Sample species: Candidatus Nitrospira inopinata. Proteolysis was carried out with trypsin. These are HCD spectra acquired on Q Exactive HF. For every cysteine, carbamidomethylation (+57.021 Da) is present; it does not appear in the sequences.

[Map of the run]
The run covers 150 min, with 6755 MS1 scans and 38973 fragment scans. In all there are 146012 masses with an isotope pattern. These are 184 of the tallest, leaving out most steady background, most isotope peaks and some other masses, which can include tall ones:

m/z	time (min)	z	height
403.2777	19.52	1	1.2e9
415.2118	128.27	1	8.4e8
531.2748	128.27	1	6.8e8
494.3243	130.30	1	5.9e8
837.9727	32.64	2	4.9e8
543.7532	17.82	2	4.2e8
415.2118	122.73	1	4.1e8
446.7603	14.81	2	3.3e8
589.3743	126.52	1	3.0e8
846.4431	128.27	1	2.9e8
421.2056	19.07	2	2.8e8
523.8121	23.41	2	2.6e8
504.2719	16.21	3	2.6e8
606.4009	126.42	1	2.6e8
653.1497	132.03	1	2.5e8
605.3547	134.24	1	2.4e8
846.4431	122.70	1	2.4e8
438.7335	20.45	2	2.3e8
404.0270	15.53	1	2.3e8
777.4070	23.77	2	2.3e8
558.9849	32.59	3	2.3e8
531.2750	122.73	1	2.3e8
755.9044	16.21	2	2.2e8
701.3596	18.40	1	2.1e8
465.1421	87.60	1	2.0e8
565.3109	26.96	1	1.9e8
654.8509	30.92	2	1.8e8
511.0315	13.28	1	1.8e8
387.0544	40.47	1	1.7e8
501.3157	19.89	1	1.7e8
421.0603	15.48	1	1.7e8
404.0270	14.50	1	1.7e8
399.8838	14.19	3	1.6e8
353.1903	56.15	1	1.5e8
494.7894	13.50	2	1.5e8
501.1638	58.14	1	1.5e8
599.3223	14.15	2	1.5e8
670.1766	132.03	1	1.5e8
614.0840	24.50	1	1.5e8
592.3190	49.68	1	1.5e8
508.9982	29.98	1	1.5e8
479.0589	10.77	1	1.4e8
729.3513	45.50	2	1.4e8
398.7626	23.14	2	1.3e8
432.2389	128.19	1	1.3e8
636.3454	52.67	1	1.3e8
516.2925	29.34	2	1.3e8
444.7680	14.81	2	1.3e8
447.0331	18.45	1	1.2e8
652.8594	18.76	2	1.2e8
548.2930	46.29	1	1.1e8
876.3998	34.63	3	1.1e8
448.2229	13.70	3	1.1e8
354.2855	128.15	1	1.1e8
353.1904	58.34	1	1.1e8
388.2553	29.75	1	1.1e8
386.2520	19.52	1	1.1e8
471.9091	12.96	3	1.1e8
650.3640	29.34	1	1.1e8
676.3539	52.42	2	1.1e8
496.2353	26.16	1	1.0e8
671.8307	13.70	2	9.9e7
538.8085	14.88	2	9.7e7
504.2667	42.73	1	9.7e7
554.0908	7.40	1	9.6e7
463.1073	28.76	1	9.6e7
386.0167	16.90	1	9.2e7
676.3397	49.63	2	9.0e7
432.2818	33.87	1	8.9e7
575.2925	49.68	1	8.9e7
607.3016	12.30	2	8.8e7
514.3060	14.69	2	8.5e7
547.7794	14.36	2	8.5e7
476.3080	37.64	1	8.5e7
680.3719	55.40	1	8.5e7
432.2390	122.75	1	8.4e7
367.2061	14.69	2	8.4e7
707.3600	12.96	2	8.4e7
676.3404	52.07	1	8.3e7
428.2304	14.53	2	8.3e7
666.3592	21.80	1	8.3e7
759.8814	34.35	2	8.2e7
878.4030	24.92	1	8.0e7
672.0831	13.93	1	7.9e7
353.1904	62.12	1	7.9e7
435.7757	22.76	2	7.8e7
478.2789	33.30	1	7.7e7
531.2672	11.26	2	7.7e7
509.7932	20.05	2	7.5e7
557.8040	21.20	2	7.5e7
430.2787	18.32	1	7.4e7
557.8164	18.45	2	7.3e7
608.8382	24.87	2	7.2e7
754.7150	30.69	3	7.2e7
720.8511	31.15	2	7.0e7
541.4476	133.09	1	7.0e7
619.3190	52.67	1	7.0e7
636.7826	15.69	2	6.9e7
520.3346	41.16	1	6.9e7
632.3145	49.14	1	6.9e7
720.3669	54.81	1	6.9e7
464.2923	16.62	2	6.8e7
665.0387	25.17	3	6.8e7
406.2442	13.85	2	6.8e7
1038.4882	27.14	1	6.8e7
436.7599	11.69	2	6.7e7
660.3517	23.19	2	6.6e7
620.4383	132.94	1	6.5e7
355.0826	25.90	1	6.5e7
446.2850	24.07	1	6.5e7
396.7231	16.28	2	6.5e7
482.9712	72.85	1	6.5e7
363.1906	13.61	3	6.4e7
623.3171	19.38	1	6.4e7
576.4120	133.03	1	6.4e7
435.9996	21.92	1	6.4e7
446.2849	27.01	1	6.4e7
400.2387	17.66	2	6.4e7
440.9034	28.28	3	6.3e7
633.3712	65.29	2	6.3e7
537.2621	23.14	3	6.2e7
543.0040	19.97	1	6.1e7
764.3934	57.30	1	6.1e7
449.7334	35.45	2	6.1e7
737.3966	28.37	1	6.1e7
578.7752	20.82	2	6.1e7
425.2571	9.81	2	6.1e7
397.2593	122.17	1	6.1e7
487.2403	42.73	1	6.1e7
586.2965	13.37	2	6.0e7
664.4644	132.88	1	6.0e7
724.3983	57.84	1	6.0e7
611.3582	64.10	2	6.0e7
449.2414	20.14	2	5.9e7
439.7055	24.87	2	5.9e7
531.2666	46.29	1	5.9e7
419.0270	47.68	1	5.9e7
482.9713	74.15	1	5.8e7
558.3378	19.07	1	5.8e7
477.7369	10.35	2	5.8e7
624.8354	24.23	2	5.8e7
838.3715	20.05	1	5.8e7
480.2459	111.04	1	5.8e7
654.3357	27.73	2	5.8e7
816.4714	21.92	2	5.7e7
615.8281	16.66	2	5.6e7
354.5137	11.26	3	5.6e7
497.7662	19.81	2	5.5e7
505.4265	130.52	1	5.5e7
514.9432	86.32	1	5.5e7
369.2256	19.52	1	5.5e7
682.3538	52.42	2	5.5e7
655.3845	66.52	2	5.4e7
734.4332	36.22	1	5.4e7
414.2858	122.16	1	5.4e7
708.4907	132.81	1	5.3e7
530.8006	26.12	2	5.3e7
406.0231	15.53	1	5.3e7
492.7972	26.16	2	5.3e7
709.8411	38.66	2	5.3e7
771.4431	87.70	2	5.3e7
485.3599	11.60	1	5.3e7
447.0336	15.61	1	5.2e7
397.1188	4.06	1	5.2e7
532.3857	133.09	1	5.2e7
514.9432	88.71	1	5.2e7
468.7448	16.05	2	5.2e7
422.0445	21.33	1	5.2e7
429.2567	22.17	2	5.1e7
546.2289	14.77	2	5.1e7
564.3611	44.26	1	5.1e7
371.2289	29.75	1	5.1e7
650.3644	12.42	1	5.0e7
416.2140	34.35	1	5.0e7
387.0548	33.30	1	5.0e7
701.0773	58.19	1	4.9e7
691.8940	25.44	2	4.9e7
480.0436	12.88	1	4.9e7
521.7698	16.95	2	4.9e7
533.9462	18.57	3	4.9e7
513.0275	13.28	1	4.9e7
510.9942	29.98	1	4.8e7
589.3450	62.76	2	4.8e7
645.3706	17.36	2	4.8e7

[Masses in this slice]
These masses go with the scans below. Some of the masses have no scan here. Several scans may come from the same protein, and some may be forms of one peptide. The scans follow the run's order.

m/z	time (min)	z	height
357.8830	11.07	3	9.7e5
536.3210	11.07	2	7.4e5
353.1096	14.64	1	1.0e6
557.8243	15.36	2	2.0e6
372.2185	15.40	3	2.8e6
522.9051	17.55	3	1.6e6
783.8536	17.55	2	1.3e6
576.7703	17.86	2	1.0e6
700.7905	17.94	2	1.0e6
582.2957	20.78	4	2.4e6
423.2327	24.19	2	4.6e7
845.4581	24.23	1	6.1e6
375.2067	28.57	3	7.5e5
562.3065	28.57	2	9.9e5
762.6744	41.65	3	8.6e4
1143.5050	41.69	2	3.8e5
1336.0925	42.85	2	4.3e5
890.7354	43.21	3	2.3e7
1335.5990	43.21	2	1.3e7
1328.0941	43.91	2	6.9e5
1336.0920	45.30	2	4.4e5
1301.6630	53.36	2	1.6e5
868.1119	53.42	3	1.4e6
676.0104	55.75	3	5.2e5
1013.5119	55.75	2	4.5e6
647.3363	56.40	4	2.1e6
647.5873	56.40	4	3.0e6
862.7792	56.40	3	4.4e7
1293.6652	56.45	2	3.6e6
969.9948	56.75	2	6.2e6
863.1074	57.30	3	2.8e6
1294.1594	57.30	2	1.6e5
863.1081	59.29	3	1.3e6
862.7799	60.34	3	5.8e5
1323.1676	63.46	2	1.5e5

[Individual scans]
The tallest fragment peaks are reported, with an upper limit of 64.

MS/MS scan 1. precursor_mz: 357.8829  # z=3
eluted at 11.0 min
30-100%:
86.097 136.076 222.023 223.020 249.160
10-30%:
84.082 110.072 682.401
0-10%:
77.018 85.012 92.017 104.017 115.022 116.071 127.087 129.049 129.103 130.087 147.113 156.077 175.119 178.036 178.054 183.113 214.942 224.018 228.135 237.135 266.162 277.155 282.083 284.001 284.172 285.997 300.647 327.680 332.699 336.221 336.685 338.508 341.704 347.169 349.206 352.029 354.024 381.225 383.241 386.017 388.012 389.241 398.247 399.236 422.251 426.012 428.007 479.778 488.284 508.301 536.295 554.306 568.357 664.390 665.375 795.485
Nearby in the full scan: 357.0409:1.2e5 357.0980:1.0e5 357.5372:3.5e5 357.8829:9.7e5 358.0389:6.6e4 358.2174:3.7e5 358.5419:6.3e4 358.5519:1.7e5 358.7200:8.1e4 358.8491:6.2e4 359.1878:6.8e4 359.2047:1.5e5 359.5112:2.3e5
Ranked matches:
1. IYINGKVHK | 99%
Protein: Short chain amide porin (NITINOP_2921, A0A0S4KUZ2, Candidatus Nitrospira)
Annotation:
84.082: immonium K-NH3
86.097: immonium L/I
110.072: immonium H
129.103: y1-H2O
130.087: y1-NH3
136.076: immonium Y
147.113: y1
228.135: internal-IN
237.135: internal-VH
249.160: a2
266.162: y2-H2O
277.155: b2
284.172: y2
341.704: y6^2+
383.241: y3
398.247: y7^2+
399.236: internal-NGKV
422.251: internal-GKVH
479.778: y8^2+
568.357: y5
665.375: y6-NH3
682.401: y6
795.485: y7

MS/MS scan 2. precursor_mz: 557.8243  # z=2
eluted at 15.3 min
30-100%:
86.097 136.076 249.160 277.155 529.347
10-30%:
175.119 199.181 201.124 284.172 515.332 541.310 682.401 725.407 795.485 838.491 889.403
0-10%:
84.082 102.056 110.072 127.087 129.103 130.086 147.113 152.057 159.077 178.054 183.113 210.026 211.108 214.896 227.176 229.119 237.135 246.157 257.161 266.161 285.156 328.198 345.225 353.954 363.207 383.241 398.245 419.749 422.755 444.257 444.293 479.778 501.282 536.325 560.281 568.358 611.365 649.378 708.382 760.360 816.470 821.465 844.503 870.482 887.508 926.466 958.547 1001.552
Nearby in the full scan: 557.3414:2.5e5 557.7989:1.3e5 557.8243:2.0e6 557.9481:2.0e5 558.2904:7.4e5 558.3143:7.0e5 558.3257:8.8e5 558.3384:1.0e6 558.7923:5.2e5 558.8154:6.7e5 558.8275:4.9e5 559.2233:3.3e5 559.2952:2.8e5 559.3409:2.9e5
Relative to scan 1, the neutral mass is about 43.01 Da heavier. The peaks in common include that scan's b2, y1, y2 and y3. Shifted by that mass, divided by the ion's charge: scan 1's y5 to 611.365, y6 to 725.407, y6^2+ to 363.207, y7 to 838.491, y7^2+ to 419.749.
Ranked matches:
1. IYINGK(carb)VHK | 85%
Protein: Short chain amide porin (NITINOP_2921, A0A0S4KUZ2, Candidatus Nitrospira)
Annotation:
84.082: immonium K-NH3
86.097: immonium L/I
110.072: immonium H
129.103: y1-H2O
130.086: y1-NH3
136.076: immonium Y
147.113: y1
237.135: internal-VH
249.160: a2
266.161: y2-H2O
277.155: b2
284.172: y2
285.156: internal-ING
328.198: internal-GK(carb)V
363.207: y6^2+
383.241: y3
419.749: y7^2+
501.282: y8^2+
611.365: y5
708.382: y6-NH3
725.407: y6
821.465: y7-NH3
838.491: y7
1001.552: y8

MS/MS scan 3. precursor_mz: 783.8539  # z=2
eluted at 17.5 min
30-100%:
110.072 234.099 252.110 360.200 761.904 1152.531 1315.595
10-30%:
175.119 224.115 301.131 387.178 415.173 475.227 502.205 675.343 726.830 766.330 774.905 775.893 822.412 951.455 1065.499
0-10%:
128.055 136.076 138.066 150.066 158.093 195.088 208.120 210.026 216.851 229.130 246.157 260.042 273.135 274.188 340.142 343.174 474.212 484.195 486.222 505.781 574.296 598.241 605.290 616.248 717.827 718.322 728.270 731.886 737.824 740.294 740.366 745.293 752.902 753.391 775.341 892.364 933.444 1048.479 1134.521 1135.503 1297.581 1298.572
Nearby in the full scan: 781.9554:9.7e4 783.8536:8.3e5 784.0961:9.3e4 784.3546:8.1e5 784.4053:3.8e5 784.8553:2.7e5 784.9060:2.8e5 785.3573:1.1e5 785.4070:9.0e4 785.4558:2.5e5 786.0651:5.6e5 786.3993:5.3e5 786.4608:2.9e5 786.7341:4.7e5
Ranked matches:
1. GGHYSNEFTVDNAR | 99%
Protein: Short chain amide porin (NITINOP_2921, A0A0S4KUZ2, Candidatus Nitrospira)
Annotation:
110.072: immonium H
136.076: immonium Y
158.093: y1-NH3
175.119: y1
195.088: internal-GH
224.115: a3
229.130: y2-NH3
234.099: b3-H2O
246.157: y2
252.110: b3
273.135: internal-HY-CO
301.131: internal-HY
343.174: y3-NH3
360.200: y3
387.178: a4
415.173: b4
474.212: a5
475.227: y4
484.195: b5-H2O
502.205: b5
574.296: y5
598.241: b6-H2O
616.248: b6
675.343: y6
717.827: y12-H2O^2+
718.322: y12-NH3^2+
726.830: y12^2+
728.270: b7-NH3
745.293: b7
775.341: parent-NH3^2+
822.412: y7
892.364: b8
933.444: y8-H2O
951.455: y8
1048.479: y9-NH3
1065.499: y9
1134.521: y10-H2O
1135.503: y10-NH3
1152.531: y10
1297.581: y11-H2O
1298.572: y11-NH3
1315.595: y11

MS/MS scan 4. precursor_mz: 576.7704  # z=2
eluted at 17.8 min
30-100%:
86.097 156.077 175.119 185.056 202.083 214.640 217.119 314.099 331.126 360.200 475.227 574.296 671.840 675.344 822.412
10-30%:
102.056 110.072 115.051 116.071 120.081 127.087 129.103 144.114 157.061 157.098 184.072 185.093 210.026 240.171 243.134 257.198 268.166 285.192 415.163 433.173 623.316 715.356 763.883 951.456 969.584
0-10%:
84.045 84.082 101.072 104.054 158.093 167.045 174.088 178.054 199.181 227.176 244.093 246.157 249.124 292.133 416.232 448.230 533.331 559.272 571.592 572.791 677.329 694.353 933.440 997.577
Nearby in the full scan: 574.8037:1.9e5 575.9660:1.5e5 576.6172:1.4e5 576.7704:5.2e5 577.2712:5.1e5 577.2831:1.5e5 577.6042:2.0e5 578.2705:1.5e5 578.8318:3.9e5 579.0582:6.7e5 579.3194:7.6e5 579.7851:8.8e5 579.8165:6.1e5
Compared with scan 3, the neutral mass is about 414.17 Da lighter. Recurring here: scan 3's y1, y2, y3, y4, y5, y6, y7 and y8. Moved by the same mass: that scan's b6 to 202.083 (b2 here), b7 to 331.126 (b3 here).
Ranked matches:
1. SNEFTVDNAR | 99%
Protein: Short chain amide porin (NITINOP_2921, A0A0S4KUZ2, Candidatus Nitrospira)
Annotation:
84.045: immonium E-H2O
102.056: immonium E
120.081: immonium F
158.093: y1-NH3
174.088: a2
175.119: y1
184.072: b2-H2O
185.056: b2-NH3
202.083: b2
244.093: internal-NE
246.157: y2
249.124: internal-FT
314.099: b3-NH3
331.126: b3
360.200: y3
475.227: y4
574.296: y5
675.344: y6
822.412: y7
933.440: y8-H2O
951.456: y8

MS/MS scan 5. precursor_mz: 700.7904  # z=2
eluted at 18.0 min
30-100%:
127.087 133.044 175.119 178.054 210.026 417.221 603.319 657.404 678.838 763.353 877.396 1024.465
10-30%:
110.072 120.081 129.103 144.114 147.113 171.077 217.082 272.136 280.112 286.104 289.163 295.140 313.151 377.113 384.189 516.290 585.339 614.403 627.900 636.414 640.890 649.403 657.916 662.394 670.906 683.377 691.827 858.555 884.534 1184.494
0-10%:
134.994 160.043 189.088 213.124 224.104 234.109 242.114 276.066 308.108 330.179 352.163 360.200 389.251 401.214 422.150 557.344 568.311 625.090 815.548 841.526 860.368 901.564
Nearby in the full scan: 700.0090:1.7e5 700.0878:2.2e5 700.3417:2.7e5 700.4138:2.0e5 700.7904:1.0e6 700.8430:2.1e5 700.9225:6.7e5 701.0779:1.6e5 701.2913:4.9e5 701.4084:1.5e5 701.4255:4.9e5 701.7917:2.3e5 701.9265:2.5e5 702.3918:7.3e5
Ranked matches:
1. TDCFNCSVGANR | 99%
Protein: Short chain amide porin (NITINOP_2921, A0A0S4KUZ2, Candidatus Nitrospira)
Annotation:
120.081: immonium F
133.044: immonium C(cam)
175.119: y1
189.088: a2
217.082: b2
272.136: y2-NH3
289.163: y2
360.200: y3
377.113: b3
417.221: y4
422.150: internal-CFN
516.290: y5
603.319: y6
763.353: y7
860.368: y8-NH3
877.396: y8
1024.465: y9
1184.494: y10

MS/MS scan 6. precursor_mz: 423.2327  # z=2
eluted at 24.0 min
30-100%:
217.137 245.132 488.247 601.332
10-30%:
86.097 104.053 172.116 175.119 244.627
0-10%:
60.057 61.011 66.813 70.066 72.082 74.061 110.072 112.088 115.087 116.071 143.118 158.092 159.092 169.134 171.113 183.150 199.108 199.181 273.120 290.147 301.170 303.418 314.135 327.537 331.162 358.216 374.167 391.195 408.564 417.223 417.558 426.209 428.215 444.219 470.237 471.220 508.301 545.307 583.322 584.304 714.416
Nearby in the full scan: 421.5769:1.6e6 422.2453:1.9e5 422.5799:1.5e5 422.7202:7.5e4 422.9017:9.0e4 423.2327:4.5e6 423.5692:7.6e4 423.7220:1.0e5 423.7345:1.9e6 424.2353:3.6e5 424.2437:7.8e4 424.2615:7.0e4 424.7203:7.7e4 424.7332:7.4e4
Ranked matches:
1. MLLPTDR | 99%
Protein: Short chain amide porin (NITINOP_2921, A0A0S4KUZ2, Candidatus Nitrospira)
Annotation:
70.066: immonium P
74.061: immonium T
86.097: immonium L/I
104.053: immonium M
112.088: immonium R-NH3
158.092: y1-NH3
171.113: internal-PT-CO
175.119: y1
199.108: internal-PT
217.137: a2
244.627: y4^2+
245.132: b2
273.120: y2-NH3
290.147: y2
301.170: y5^2+
314.135: internal-PTD
358.216: b3
374.167: y3-NH3
391.195: y3
470.237: y4-H2O
471.220: y4-NH3
488.247: y4
583.322: y5-H2O
584.304: y5-NH3
601.332: y5
714.416: y6

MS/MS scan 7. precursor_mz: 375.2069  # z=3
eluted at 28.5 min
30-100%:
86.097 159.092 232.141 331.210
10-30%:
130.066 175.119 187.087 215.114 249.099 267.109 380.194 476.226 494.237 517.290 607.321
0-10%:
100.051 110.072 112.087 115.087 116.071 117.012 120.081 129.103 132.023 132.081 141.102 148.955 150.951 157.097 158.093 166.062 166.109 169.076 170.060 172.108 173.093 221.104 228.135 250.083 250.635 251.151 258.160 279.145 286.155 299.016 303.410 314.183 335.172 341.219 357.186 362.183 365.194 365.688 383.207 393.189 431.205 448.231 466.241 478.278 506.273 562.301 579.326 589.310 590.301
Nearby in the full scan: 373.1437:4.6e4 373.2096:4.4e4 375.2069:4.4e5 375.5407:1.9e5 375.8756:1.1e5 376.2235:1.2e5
Ranked matches:
1. EHLNLWVGR | 99%
Protein: Short chain amide porin (NITINOP_2921, A0A0S4KUZ2, Candidatus Nitrospira)
Annotation:
86.097: immonium L/I
110.072: immonium H
112.087: immonium R-NH3
129.103: internal-VG-CO
157.097: internal-VG
158.093: y1-NH3
159.092: immonium W
166.109: y3^2+
175.119: y1
215.114: y2-NH3
228.135: internal-LN
232.141: y2
249.099: b2-H2O
250.635: y4-NH3^2+
251.151: internal-HL
258.160: internal-WV-CO
267.109: b2
286.155: internal-WV
314.183: y3-NH3
331.210: y3
341.219: internal-LNL
362.183: b3-H2O
365.194: internal-HLN
380.194: b3
466.241: b8-H2O^2+
476.226: b4-H2O
478.278: internal-HLNL
494.237: b4
517.290: y4
579.326: a5
589.310: b5-H2O
590.301: b5-NH3
607.321: b5

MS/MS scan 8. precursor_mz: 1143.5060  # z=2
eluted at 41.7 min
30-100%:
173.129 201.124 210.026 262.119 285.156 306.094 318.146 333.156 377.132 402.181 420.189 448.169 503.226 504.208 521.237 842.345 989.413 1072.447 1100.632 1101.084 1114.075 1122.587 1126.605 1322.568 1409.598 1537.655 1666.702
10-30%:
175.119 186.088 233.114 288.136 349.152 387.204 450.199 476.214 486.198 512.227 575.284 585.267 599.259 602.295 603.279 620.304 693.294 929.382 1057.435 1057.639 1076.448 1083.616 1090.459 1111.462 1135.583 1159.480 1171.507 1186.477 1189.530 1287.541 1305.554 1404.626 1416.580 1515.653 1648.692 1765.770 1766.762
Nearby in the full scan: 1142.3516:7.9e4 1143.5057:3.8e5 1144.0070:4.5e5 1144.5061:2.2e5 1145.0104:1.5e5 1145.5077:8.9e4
Ranked matches:
1. TSFNAVEGASPGGHYSNEFTVD | 90%
Protein: Short chain amide porin (NITINOP_2921, A0A0S4KUZ2, Candidatus Nitrospira)
Annotation:
233.114: y2
285.156: internal-NAV
318.146: b3-H2O
333.156: internal-FNA
349.152: internal-SFN
420.189: internal-SFNA
450.199: b4
503.226: b5-H2O
504.208: b5-NH3
512.227: internal-PGGHY
521.237: b5
599.259: internal-PGGHYS
602.295: b6-H2O
603.279: b6-NH3
620.304: b6
1111.462: y9
1322.568: y12
1409.598: y13
1537.655: y15
1648.692: y16-H2O
1666.702: y16
1765.770: y17
1766.762: y17 isotope

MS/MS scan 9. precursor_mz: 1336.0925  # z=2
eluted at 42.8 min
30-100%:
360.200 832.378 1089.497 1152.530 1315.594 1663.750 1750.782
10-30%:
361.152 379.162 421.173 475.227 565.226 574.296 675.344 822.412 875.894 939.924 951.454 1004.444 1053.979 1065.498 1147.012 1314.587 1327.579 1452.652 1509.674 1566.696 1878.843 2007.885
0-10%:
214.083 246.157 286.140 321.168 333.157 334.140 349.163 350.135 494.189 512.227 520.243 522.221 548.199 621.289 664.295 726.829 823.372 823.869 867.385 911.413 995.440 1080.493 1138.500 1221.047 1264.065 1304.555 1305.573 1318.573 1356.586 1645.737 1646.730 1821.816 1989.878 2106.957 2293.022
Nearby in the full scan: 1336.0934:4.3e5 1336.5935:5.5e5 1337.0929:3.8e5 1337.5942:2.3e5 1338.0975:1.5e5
Ranked matches: no confident match

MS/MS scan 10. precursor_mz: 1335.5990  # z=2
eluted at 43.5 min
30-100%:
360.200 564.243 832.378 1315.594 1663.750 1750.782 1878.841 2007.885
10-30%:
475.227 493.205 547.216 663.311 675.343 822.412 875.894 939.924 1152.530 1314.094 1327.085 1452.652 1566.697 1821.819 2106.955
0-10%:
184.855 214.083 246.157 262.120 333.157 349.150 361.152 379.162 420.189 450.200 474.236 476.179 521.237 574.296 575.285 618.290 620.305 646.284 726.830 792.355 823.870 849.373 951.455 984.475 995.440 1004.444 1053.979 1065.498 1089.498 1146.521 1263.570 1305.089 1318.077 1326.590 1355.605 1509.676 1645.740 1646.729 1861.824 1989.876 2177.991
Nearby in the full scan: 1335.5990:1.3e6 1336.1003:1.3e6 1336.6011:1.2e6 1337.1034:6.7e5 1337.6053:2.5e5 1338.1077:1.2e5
Against scan 3, the neutral mass is about 1103.49 Da heavier. Recurring here: scan 3's y5, y6, y7, y8, y9, y10, y11 and y12^2+. Moved by the same mass: scan 3's b3 to 1355.605 (b14 here).
Ranked matches:
1. (carb)-TSFNAVEGASPGGHYSNEFTVDNAR | 85%
Protein: Short chain amide porin (NITINOP_2921, A0A0S4KUZ2, Candidatus Nitrospira)
Annotation:
214.083: b2-H2O
246.157: y2
262.120: internal-FN
333.157: internal-FNA
349.150: internal-SFN
360.200: y3
361.152: b3-H2O
379.162: b3
420.189: internal-SFNA
475.227: y4
476.179: b4-NH3
493.205: b4
547.216: b5-NH3
564.243: b5
574.296: y5
646.284: b6-NH3
663.311: b6
675.343: y6
726.830: y12^2+
792.355: b7
822.412: y7
823.870: y15-NH3^2+
832.378: y15^2+
849.373: b8
875.894: y16^2+
939.924: y18^2+
951.455: y8
995.440: y19-H2O^2+
1004.444: y19^2+
1053.979: y20^2+
1065.498: y9
1089.498: y21^2+
1146.521: y22^2+
1152.530: y10
1263.570: y24^2+
1315.594: y11
1326.590: parent-H2O^2+
1327.085: parent-NH3^2+
1355.605: b14
1452.652: y12
1509.676: y13
1566.697: y14
1645.740: y15-H2O
1646.729: y15-NH3
1663.750: y15
1750.782: y16
1821.819: y17
1861.824: y18-NH3
1878.841: y18
1989.876: y19-H2O
2007.885: y19
2106.955: y20
2177.991: y21

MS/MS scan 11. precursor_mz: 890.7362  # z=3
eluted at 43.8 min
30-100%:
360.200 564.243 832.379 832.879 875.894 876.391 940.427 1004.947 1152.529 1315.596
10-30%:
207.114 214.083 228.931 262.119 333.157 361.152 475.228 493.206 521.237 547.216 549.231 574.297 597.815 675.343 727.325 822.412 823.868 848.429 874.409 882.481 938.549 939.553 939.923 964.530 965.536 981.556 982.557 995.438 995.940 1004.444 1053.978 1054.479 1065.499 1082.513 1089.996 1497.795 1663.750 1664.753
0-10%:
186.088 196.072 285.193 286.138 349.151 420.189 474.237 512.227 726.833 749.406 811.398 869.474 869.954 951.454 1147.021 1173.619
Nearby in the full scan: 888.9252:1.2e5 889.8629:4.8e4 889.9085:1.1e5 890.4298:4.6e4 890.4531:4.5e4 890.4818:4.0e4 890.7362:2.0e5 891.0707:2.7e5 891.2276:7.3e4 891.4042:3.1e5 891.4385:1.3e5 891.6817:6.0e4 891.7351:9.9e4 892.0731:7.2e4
The same neutral mass as scan 10, in a different charge state and at about the same time. The peaks in common include that scan's y11, y12^2+, y15, y15^2+, y16^2+, y18^2+, y19^2+ and y20^2+.
Ranked matches:
1. (carb)-TSFNAVEGASPGGHYSNEFTVDNAR | 85%
Protein: Short chain amide porin (NITINOP_2921, A0A0S4KUZ2, Candidatus Nitrospira)
Annotation:
186.088: internal-NA
214.083: b2-H2O
262.119: internal-FN
286.138: internal-VEG
333.157: internal-FNA
349.151: internal-SFN
360.200: y3
361.152: b3-H2O
420.189: internal-SFNA
475.228: y4
493.206: b4
512.227: internal-PGGHY
547.216: b5-NH3
564.243: b5
574.297: y5
675.343: y6
726.833: y12^2+
822.412: y7
823.868: y15-NH3^2+
832.379: y15^2+
832.879: y15^2+ isotope
875.894: y16^2+
876.391: y16^2+ isotope
939.923: y18^2+
940.427: y18^2+ isotope
951.454: y8
995.438: y19-H2O^2+
995.940: y19-NH3^2+
1004.444: y19^2+
1004.947: y19^2+ isotope
1053.978: y20^2+
1054.479: y20^2+ isotope
1065.499: y9
1152.529: y10
1315.596: y11
1663.750: y15
1664.753: y15 isotope

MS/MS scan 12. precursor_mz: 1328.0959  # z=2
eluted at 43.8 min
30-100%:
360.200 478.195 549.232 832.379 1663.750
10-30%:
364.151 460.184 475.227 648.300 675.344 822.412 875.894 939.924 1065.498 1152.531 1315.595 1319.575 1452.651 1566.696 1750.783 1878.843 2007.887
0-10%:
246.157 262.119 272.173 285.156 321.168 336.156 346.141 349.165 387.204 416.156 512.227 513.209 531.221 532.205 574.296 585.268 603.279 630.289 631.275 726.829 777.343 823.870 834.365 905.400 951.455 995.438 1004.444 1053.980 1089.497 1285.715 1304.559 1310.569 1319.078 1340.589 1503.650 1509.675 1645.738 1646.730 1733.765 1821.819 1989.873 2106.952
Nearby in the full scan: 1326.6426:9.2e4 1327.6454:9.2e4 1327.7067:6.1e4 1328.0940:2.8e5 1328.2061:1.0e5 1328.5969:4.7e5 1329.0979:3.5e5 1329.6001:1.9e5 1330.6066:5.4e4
Compared with scan 10, this peptide measures about 15.01 Da lighter. Shared peaks include that scan's y16^2+, y17, y18, y18^2+, y19, y19^2+, y20 and y20^2+. Shifted by that mass: scan 10's b3 to 364.151, b4 to 478.195, b5 to 549.232, b6 to 648.300, b7 to 777.343.
Ranked matches:
1. (fo)-TSFNAVEGASPGGHYSNEFTVDNAR | 80%
2. TS(fo)FNAVEGASPGGHYSNEFTVDNAR | 5%
Protein: Short chain amide porin (NITINOP_2921, A0A0S4KUZ2, Candidatus Nitrospira)
Annotation (best match):
246.157: y2
262.119: internal-FN
285.156: internal-NAV
336.156: a3
346.141: b3-H2O
349.165: internal-PGGH
360.200: y3
364.151: b3
460.184: b4-H2O
475.227: y4
478.195: b4
512.227: internal-PGGHY
531.221: b5-H2O
532.205: b5-NH3
549.232: b5
574.296: y5
630.289: b6-H2O
631.275: b6-NH3
648.300: b6
675.344: y6
726.829: y12^2+
777.343: b7
822.412: y7
823.870: y15-NH3^2+
832.379: y15^2+
834.365: b8
875.894: y16^2+
905.400: b9
939.924: y18^2+
951.455: y8
995.438: y19-H2O^2+
1004.444: y19^2+
1053.980: y20^2+
1065.498: y9
1089.497: b11
1152.531: y10
1315.595: y11
1319.078: parent-H2O^2+
1319.575: parent-NH3^2+
1340.589: b14
1452.651: y12
1503.650: b15
1509.675: y13
1566.696: y14
1645.738: y15-H2O
1646.730: y15-NH3
1663.750: y15
1733.765: y16-NH3
1750.783: y16
1821.819: y17
1878.843: y18
1989.873: y19-H2O
2007.887: y19
2106.952: y20

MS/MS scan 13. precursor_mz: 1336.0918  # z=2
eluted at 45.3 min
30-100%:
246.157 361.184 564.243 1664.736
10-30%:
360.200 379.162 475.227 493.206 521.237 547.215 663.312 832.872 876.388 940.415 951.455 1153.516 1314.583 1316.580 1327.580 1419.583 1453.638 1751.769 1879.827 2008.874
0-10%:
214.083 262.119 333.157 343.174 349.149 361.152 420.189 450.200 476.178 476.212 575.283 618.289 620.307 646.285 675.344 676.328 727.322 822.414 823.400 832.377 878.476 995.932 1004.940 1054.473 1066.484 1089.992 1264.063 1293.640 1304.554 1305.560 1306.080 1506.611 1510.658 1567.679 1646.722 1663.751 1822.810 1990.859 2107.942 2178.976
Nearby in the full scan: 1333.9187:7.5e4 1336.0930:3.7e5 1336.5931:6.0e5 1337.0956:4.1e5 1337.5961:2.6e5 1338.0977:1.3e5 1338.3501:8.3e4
Ranked matches:
1. TSFNAVE(co2)GASPGGHYSNEFTVDNAR | 35%
Protein: Short chain amide porin (NITINOP_2921, A0A0S4KUZ2, Candidatus Nitrospira), if the peptide is right
Annotation:
246.157: y2
333.157: internal-FNA
343.174: y3-NH3
349.149: internal-SFN
360.200: y3
420.189: internal-SFNA
450.200: b4
475.227: y4
521.237: b5
620.307: b6
675.344: y6
822.414: y7
832.377: y15^2+
951.455: y8
1327.580: parent-NH3^2+
1646.722: y15-NH3
1663.751: y15

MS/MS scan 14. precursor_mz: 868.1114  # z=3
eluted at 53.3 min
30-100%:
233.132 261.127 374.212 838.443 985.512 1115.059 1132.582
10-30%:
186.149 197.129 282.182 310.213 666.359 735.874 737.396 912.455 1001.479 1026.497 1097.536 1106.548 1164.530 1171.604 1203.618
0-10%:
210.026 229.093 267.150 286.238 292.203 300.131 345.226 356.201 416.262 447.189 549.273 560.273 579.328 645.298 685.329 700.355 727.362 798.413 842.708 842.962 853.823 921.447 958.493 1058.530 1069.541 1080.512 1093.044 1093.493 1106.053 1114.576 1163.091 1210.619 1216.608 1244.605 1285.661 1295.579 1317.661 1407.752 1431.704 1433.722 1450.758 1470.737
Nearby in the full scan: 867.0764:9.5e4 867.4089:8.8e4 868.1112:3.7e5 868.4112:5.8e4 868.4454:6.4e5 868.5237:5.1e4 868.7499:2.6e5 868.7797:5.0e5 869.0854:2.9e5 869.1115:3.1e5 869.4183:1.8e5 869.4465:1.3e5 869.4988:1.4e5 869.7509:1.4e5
Ranked matches:
1. M(ox)LLPTDRNTLNNAFFTASYAGLR | 99%
Protein: Short chain amide porin (NITINOP_2921, A0A0S4KUZ2, Candidatus Nitrospira)
Annotation:
197.129: b2-CH4SO
229.093: internal-NN
233.132: a2
261.127: b2
300.131: internal-NNA
310.213: b3-CH4SO
345.226: y3
356.201: b3-H2O
374.212: b3
416.262: y4
579.328: y5
666.359: y6
685.329: internal-PTDRNT
700.355: b12^2+
727.362: b13-NH3^2+
735.874: b13^2+
737.396: y7
838.443: y8
958.493: y17^2+
985.512: y9
1058.530: b9
1106.053: y20-H2O^2+
1106.548: y20-NH3^2+
1114.576: y10-H2O
1115.059: y20^2+
1132.582: y10
1163.091: y21-NH3^2+
1203.618: y11
1285.661: b11
1317.661: y12
1431.704: y13
1470.737: b13

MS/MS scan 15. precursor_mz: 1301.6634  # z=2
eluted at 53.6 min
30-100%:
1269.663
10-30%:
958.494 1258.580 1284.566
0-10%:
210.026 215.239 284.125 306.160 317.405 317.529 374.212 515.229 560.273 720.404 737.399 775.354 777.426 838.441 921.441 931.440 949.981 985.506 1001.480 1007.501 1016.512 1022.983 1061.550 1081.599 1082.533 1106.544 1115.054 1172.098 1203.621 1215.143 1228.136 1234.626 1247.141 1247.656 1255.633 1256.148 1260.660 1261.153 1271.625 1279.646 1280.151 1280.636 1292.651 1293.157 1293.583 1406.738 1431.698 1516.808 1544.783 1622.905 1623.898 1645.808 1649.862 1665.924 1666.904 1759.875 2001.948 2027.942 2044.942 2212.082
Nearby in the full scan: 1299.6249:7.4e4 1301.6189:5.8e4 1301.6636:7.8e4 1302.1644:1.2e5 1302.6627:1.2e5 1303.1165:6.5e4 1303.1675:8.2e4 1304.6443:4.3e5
The same neutral mass as scan 14, in a different charge state and at about the same time. Shared peaks include scan 14's b3, y7, y8, y9, y11, y13, y17^2+ and y20^2+.
Ranked matches:
1. M(ox)LLPTDRNTLNNAFFTASYAGLR | 99%
Protein: Short chain amide porin (NITINOP_2921, A0A0S4KUZ2, Candidatus Nitrospira)
Annotation:
374.212: b3
737.399: y7
838.441: y8
949.981: y17-NH3^2+
958.494: y17^2+
985.506: y9
1007.501: y18-NH3^2+
1106.544: y20-NH3^2+
1115.054: y20^2+
1203.621: y11
1228.136: y22^2+
1269.663: parent-CH4SO^2+
1292.651: parent-H2O^2+
1293.157: parent-NH3^2+
1406.738: b13-CH4SO
1431.698: y13
1544.783: y14
1645.808: y15
1759.875: y16
2212.082: y20-NH3

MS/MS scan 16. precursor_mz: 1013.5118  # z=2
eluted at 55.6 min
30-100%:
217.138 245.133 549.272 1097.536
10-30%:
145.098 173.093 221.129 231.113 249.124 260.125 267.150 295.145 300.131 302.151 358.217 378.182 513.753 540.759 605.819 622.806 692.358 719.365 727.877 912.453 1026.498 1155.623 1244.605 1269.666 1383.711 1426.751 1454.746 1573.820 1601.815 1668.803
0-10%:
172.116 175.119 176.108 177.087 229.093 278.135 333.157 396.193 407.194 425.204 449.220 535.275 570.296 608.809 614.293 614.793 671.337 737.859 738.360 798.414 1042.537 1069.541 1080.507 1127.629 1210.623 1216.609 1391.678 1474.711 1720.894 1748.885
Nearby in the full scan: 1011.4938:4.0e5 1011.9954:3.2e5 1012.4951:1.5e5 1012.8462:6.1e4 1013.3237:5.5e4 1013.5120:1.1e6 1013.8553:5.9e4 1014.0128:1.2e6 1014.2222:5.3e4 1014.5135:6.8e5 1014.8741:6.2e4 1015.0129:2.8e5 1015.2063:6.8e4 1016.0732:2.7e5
Relative to scan 6, the neutral mass is about 1180.56 Da heavier. The peaks in common include that scan's b2 and b3. Moved by the same mass: scan 6's y4 to 1668.803 (y15 here).
Ranked matches:
1. MLLPTDRNTLNNAFFTAS | 99%
Protein: Short chain amide porin (NITINOP_2921, A0A0S4KUZ2, Candidatus Nitrospira)
Annotation:
145.098: internal-TA-CO
173.093: internal-TA
177.087: y2
217.138: a2
221.129: internal-FT-CO
229.093: internal-NN
231.113: internal-FT-H2O
245.133: b2
249.124: internal-FT
260.125: y3-H2O
267.150: internal-FF-CO
278.135: y3
295.145: internal-FF
300.131: internal-NNA
333.157: internal-NAF
358.217: b3
378.182: internal-FFT-H2O
396.193: internal-FFT
407.194: y4-H2O
425.204: y4
692.358: b12^2+
719.365: b13-NH3^2+
727.877: b13^2+
1042.537: b9
1127.629: a10
1155.623: b10
1269.666: b11
1383.711: b12
1426.751: a13
1454.746: b13
1573.820: a14
1601.815: b14
1668.803: y15
1720.894: a15
1748.885: b15

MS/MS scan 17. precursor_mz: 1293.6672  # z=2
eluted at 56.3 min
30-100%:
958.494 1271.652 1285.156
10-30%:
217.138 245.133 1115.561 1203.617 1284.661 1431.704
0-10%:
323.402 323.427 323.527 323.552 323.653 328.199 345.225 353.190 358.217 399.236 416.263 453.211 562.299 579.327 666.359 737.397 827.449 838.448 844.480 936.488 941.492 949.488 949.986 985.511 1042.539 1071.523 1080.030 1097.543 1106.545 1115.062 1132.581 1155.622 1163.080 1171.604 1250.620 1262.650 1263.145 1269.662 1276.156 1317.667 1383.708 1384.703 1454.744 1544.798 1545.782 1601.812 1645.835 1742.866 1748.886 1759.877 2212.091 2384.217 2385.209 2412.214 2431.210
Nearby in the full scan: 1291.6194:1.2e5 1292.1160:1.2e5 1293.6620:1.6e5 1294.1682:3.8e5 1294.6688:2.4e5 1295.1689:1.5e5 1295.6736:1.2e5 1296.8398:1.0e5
Relative to scan 15, the neutral mass is about 15.99 Da lighter. The peaks in common include scan 15's y9, y11, y13, y14, y15, y16, y17^2+ and y20^2+. Shifted by that mass: scan 15's b3 to 358.217.
Ranked matches:
1. MLLPTDRNTLNNAFFTASYAGLR | 99%
Protein: Short chain amide porin (NITINOP_2921, A0A0S4KUZ2, Candidatus Nitrospira)
Annotation:
217.138: a2
245.133: b2
328.199: y3-NH3
345.225: y3
358.217: b3
399.236: y4-NH3
416.263: y4
562.299: y5-NH3
579.327: y5
666.359: y6
737.397: y7
827.449: b7
838.448: y8
941.492: b8
949.488: y17-H2O^2+
949.986: y17-NH3^2+
958.494: y17^2+
985.511: y9
1042.539: b9
1106.545: y20-NH3^2+
1115.062: y20^2+
1115.561: y10-NH3
1132.581: y10
1155.622: b10
1163.080: y21-NH3^2+
1171.604: y21^2+
1203.617: y11
1269.662: b11
1284.661: parent-H2O^2+
1285.156: parent-NH3^2+
1317.667: y12
1383.708: b12
1384.703: b12 isotope
1431.704: y13
1454.744: b13
1544.798: y14
1601.812: b14
1645.835: y15
1742.866: y16-NH3
1748.886: b15
1759.877: y16
2212.091: y20-NH3
2384.217: a22
2385.209: a22 isotope
2412.214: b22

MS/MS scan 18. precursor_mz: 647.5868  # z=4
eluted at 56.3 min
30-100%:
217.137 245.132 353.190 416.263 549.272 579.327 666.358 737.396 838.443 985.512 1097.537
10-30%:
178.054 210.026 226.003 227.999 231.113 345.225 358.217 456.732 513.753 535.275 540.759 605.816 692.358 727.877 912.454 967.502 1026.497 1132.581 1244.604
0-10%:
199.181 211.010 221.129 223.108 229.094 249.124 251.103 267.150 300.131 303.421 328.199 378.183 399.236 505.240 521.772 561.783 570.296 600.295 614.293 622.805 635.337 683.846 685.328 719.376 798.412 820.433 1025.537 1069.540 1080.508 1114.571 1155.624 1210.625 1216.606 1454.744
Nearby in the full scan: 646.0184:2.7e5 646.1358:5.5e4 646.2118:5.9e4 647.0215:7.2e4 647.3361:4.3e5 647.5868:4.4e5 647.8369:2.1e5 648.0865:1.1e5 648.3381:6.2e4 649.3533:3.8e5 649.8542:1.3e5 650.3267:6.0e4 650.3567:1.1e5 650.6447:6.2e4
Ranked matches:
1. MLLPTDRNTLNNAFFTASYAGLR as its M+1 isotope | 99%
Protein: Short chain amide porin (NITINOP_2921, A0A0S4KUZ2, Candidatus Nitrospira)
Annotation:
217.137: a2
221.129: internal-FT-CO
223.108: internal-SY-CO
229.094: internal-NN
231.113: internal-FT-H2O
245.132: b2
249.124: internal-FT
251.103: internal-SY
300.131: internal-NNA
328.199: y3-NH3
345.225: y3
358.217: b3
399.236: y4-NH3
416.263: y4
521.772: b9^2+
579.327: y5
635.337: b11^2+
666.358: y6
683.846: b12-NH3^2+
685.328: internal-PTDRNT
692.358: b12^2+
727.877: b13^2+
737.396: y7
820.433: y8-H2O
838.443: y8
967.502: y9-H2O
985.512: y9
1114.571: y10-H2O
1132.581: y10
1155.624: b10
1454.744: b13

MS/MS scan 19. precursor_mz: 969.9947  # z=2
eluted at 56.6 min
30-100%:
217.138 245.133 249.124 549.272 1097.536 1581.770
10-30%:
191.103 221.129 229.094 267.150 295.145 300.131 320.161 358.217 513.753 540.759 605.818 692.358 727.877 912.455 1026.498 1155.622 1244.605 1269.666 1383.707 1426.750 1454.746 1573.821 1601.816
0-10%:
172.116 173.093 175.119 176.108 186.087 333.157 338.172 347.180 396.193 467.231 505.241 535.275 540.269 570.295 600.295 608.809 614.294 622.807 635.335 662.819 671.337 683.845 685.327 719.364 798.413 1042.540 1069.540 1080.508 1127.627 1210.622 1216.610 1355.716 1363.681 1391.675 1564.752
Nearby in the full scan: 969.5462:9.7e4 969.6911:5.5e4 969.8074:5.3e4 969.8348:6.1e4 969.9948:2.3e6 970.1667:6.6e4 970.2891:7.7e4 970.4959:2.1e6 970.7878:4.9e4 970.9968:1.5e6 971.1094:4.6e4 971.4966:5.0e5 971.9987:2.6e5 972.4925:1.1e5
Compared with scan 16, the neutral mass is about 87.03 Da lighter. The peaks in common include scan 16's b9, b10, b11, b12, b12^2+, b13, b13^2+ and b14. Shifted by that mass: that scan's y3 to 191.103 (y2 here), y4 to 338.172 (y3 here), y15 to 1581.770 (y14 here).
Ranked matches:
1. MLLPTDRNTLNNAFFTA | 99%
Protein: Short chain amide porin (NITINOP_2921, A0A0S4KUZ2, Candidatus Nitrospira)
Annotation:
173.093: y2-H2O
186.087: internal-NA
191.103: y2
217.138: a2
221.129: internal-FT-CO
229.094: internal-NN
245.133: b2
249.124: internal-FT
267.150: internal-FF-CO
295.145: internal-FF
300.131: internal-NNA
320.161: y3-H2O
333.157: internal-NAF
338.172: y3
358.217: b3
396.193: internal-FFT
467.231: y4-H2O
635.335: b11^2+
683.845: b12-NH3^2+
685.327: internal-PTDRNT
692.358: b12^2+
719.364: b13-NH3^2+
727.877: b13^2+
1042.540: b9
1127.627: a10
1155.622: b10
1269.666: b11
1355.716: a12
1383.707: b12
1426.750: a13
1454.746: b13
1564.752: y14-NH3
1573.821: a14
1581.770: y14
1601.816: b14

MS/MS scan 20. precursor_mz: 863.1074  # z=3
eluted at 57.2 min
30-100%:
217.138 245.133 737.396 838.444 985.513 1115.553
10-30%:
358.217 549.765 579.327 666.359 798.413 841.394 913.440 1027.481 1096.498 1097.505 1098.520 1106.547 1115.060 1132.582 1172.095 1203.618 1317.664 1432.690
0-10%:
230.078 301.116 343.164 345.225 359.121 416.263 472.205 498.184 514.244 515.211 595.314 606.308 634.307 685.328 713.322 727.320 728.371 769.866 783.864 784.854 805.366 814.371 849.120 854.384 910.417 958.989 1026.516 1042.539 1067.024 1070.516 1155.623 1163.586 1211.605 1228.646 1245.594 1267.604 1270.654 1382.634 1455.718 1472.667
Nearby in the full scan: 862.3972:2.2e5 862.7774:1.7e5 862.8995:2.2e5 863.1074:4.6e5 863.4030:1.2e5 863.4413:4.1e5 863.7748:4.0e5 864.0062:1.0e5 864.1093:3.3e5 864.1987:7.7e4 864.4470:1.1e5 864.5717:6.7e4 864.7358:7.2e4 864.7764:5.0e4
Relative to scan 17, the neutral mass is about 0.98 Da heavier. Shared peaks include scan 17's y5, y6, y7, y8, y9, y10, y11 and y12. Moved by the same mass, divided by the ion's charge: scan 17's b11 to 1270.654, b13 to 1455.718, y13 to 1432.690, y17^2+ to 958.989, y20^2+ to 1115.553.
Ranked matches:
1. MLLPTDRNTLN(deam)NAFFTASYAGLR | 98%
Protein: Short chain amide porin (NITINOP_2921, A0A0S4KUZ2, Candidatus Nitrospira)
Annotation:
217.138: a2
230.078: internal-N(deam)N
245.133: b2
301.116: internal-N(deam)NA
343.164: internal-LN(deam)N
345.225: y3
358.217: b3
416.263: y4
579.327: y5
666.359: y6
685.328: internal-PTDRNT
728.371: b13^2+
737.396: y7
838.444: y8
958.989: y17^2+
985.513: y9
1042.539: b9
1067.024: y19^2+
1106.547: y20-H2O^2+
1115.553: y20^2+
1132.582: y10
1155.623: b10
1163.586: y21-NH3^2+
1172.095: y21^2+
1203.618: y11
1228.646: y22^2+
1270.654: b11
1317.664: y12
1432.690: y13
1455.718: b13

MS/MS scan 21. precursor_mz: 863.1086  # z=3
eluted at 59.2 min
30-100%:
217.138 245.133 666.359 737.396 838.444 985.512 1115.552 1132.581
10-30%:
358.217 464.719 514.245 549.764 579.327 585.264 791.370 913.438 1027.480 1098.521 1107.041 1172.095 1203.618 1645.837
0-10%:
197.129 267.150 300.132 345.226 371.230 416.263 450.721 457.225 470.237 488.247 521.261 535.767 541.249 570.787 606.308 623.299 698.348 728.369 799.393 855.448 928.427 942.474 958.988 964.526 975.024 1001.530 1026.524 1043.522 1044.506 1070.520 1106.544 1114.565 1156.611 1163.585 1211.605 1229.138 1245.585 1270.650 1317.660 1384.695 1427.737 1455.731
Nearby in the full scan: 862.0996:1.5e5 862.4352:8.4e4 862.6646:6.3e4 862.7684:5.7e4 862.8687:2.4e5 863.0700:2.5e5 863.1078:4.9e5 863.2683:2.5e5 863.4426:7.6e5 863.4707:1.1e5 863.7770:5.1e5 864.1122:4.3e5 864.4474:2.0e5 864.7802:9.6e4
The same precursor as scan 20, but 2 min later. A modification may sit on another residue here, which would move the fragments between the two sites. The peaks in common include that scan's y8, y9, y10, y11, y12, y17^2+, y20^2+ and y21^2+.
Ranked matches:
1. MLLPTDRN(deam)TLNNAFFTASYAGLR | 98%
Protein: Short chain amide porin (NITINOP_2921, A0A0S4KUZ2, Candidatus Nitrospira)
Annotation:
217.138: a2
245.133: b2
300.132: internal-NNA
345.226: y3
358.217: b3
416.263: y4
470.237: internal-PTDR
579.327: y5
585.264: internal-PTDRN(deam)
666.359: y6
728.369: b13^2+
737.396: y7
838.444: y8
942.474: b8
958.988: y17^2+
985.512: y9
1043.522: b9
1106.544: y20-H2O^2+
1107.041: y20-NH3^2+
1114.565: y10-H2O
1115.552: y20^2+
1132.581: y10
1156.611: b10
1163.585: y21-NH3^2+
1172.095: y21^2+
1203.618: y11
1270.650: b11
1317.660: y12
1384.695: b12
1427.737: a13
1455.731: b13
1645.837: y15

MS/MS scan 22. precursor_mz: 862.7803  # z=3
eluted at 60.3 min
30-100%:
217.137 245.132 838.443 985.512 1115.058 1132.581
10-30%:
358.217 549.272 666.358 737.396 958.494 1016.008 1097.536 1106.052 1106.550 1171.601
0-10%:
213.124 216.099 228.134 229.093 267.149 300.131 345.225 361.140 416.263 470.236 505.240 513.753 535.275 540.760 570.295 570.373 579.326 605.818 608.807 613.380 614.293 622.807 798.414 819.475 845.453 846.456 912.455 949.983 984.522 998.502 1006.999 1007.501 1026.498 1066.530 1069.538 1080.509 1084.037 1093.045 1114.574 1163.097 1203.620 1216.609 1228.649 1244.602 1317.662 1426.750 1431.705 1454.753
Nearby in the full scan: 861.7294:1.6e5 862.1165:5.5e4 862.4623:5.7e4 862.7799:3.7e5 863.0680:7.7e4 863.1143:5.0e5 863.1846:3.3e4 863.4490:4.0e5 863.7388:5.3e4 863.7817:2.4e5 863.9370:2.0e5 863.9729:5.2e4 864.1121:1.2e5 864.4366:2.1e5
The same neutral mass as scan 17, at another charge, but 4 min later. Recurring here: that scan's y9, y10, y11, y12, y13, y17^2+, y20^2+ and y21^2+.
Ranked matches:
1. MLLPTDRNTLNNAFFTASYAGLR | 99%
Protein: Short chain amide porin (NITINOP_2921, A0A0S4KUZ2, Candidatus Nitrospira)
Annotation:
216.099: internal-NT
217.137: a2
228.134: internal-LN
229.093: internal-NN
245.132: b2
300.131: internal-NNA
345.225: y3
358.217: b3
416.263: y4
470.236: internal-PTDR
579.326: y5
666.358: y6
737.396: y7
838.443: y8
949.983: y17-NH3^2+
958.494: y17^2+
985.512: y9
1006.999: y18-H2O^2+
1007.501: y18-NH3^2+
1016.008: y18^2+
1066.530: y19^2+
1106.052: y20-H2O^2+
1106.550: y20-NH3^2+
1114.574: y10-H2O
1115.058: y20^2+
1132.581: y10
1163.097: y21-NH3^2+
1171.601: y21^2+
1203.620: y11
1317.662: y12
1426.750: a13
1431.705: y13
1454.753: b13

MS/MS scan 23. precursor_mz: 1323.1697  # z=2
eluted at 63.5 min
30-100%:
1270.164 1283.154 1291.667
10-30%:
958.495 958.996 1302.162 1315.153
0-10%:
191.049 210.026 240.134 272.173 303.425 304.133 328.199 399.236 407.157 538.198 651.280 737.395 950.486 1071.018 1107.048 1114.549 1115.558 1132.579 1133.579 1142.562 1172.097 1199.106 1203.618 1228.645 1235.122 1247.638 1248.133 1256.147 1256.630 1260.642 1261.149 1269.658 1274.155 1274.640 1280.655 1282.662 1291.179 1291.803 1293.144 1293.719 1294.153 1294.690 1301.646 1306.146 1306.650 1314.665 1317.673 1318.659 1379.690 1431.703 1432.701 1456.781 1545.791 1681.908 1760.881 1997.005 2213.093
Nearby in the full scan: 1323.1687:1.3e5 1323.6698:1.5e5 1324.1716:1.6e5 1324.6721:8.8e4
Ranked matches:
1. (carb)-M(ox)LLPTDRNTLNNAFFTASYAGLR | 40%
Protein: Short chain amide porin (NITINOP_2921, A0A0S4KUZ2, Candidatus Nitrospira), if the peptide is right
Annotation:
191.049: b1
240.134: b2-CH4SO
304.133: b2
328.199: y3-NH3
399.236: y4-NH3
737.395: y7
958.495: y17^2+
1115.558: y10-NH3
1132.579: y10
1133.579: y10 isotope
1203.618: y11
1431.703: y13
1432.701: y13 isotope

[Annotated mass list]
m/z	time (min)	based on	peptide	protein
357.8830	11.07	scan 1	IYINGKVHK	Short chain amide porin (A0A0S4KUZ2)
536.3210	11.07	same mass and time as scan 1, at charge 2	IYINGKVHK	Short chain amide porin (A0A0S4KUZ2)
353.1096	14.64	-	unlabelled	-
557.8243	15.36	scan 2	IYINGK(carb)VHK	Short chain amide porin (A0A0S4KUZ2)
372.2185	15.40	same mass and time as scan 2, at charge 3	IYINGK(carb)VHK	Short chain amide porin (A0A0S4KUZ2)
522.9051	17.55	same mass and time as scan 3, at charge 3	GGHYSNEFTVDNAR	Short chain amide porin (A0A0S4KUZ2)
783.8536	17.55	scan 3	GGHYSNEFTVDNAR	Short chain amide porin (A0A0S4KUZ2)
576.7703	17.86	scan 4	SNEFTVDNAR	Short chain amide porin (A0A0S4KUZ2)
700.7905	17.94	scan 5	TDCFNCSVGANR	Short chain amide porin (A0A0S4KUZ2)
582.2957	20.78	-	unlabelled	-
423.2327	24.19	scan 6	MLLPTDR	Short chain amide porin (A0A0S4KUZ2)
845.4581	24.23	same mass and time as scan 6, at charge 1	MLLPTDR	Short chain amide porin (A0A0S4KUZ2)
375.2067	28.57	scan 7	EHLNLWVGR	Short chain amide porin (A0A0S4KUZ2)
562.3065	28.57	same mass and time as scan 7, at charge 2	EHLNLWVGR	Short chain amide porin (A0A0S4KUZ2)
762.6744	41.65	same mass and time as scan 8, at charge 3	TSFNAVEGASPGGHYSNEFTVD	Short chain amide porin (A0A0S4KUZ2)
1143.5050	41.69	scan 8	TSFNAVEGASPGGHYSNEFTVD	Short chain amide porin (A0A0S4KUZ2)
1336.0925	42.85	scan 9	unlabelled	-
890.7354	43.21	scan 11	(carb)-TSFNAVEGASPGGHYSNEFTVDNAR	Short chain amide porin (A0A0S4KUZ2)
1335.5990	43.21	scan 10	(carb)-TSFNAVEGASPGGHYSNEFTVDNAR	Short chain amide porin (A0A0S4KUZ2)
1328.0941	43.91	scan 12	(fo)-TSFNAVEGASPGGHYSNEFTVDNAR (site uncertain)	Short chain amide porin (A0A0S4KUZ2)
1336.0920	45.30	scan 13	TSFNAVE(co2)GASPGGHYSNEFTVDNAR (only a guess)	Short chain amide porin (A0A0S4KUZ2), if the peptide is right
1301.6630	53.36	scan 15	M(ox)LLPTDRNTLNNAFFTASYAGLR	Short chain amide porin (A0A0S4KUZ2)
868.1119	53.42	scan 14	M(ox)LLPTDRNTLNNAFFTASYAGLR	Short chain amide porin (A0A0S4KUZ2)
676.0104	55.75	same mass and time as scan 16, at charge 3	MLLPTDRNTLNNAFFTAS	Short chain amide porin (A0A0S4KUZ2)
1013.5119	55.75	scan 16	MLLPTDRNTLNNAFFTAS	Short chain amide porin (A0A0S4KUZ2)
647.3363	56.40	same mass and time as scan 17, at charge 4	MLLPTDRNTLNNAFFTASYAGLR	Short chain amide porin (A0A0S4KUZ2)
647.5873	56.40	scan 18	MLLPTDRNTLNNAFFTASYAGLR as its M+1 isotope	Short chain amide porin (A0A0S4KUZ2)
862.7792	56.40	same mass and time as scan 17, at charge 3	MLLPTDRNTLNNAFFTASYAGLR	Short chain amide porin (A0A0S4KUZ2)
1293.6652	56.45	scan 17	MLLPTDRNTLNNAFFTASYAGLR	Short chain amide porin (A0A0S4KUZ2)
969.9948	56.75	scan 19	MLLPTDRNTLNNAFFTA	Short chain amide porin (A0A0S4KUZ2)
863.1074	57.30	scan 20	MLLPTDRNTLN(deam)NAFFTASYAGLR	Short chain amide porin (A0A0S4KUZ2)
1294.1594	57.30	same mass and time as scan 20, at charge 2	MLLPTDRNTLN(deam)NAFFTASYAGLR	Short chain amide porin (A0A0S4KUZ2)
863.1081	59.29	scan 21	MLLPTDRN(deam)TLNNAFFTASYAGLR	Short chain amide porin (A0A0S4KUZ2)
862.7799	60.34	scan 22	MLLPTDRNTLNNAFFTASYAGLR	Short chain amide porin (A0A0S4KUZ2)
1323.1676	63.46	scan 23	(carb)-M(ox)LLPTDRNTLNNAFFTASYAGLR (only a guess)	Short chain amide porin (A0A0S4KUZ2), if the peptide is right

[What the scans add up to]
- Scans 1, 2, 3, 4, 5, 6, 7, 8, 10, 11, 12, 14, 15, 16, 17, 18, 19, 20, 21 and 22: 11 peptides of Short chain amide porin (NITINOP_2921, A0A0S4KUZ2, Candidatus Nitrospira). These scans cover residues 54-87, 95-106 and 144-175 of its 435 residues. Scans 13 and 23 may belong here too.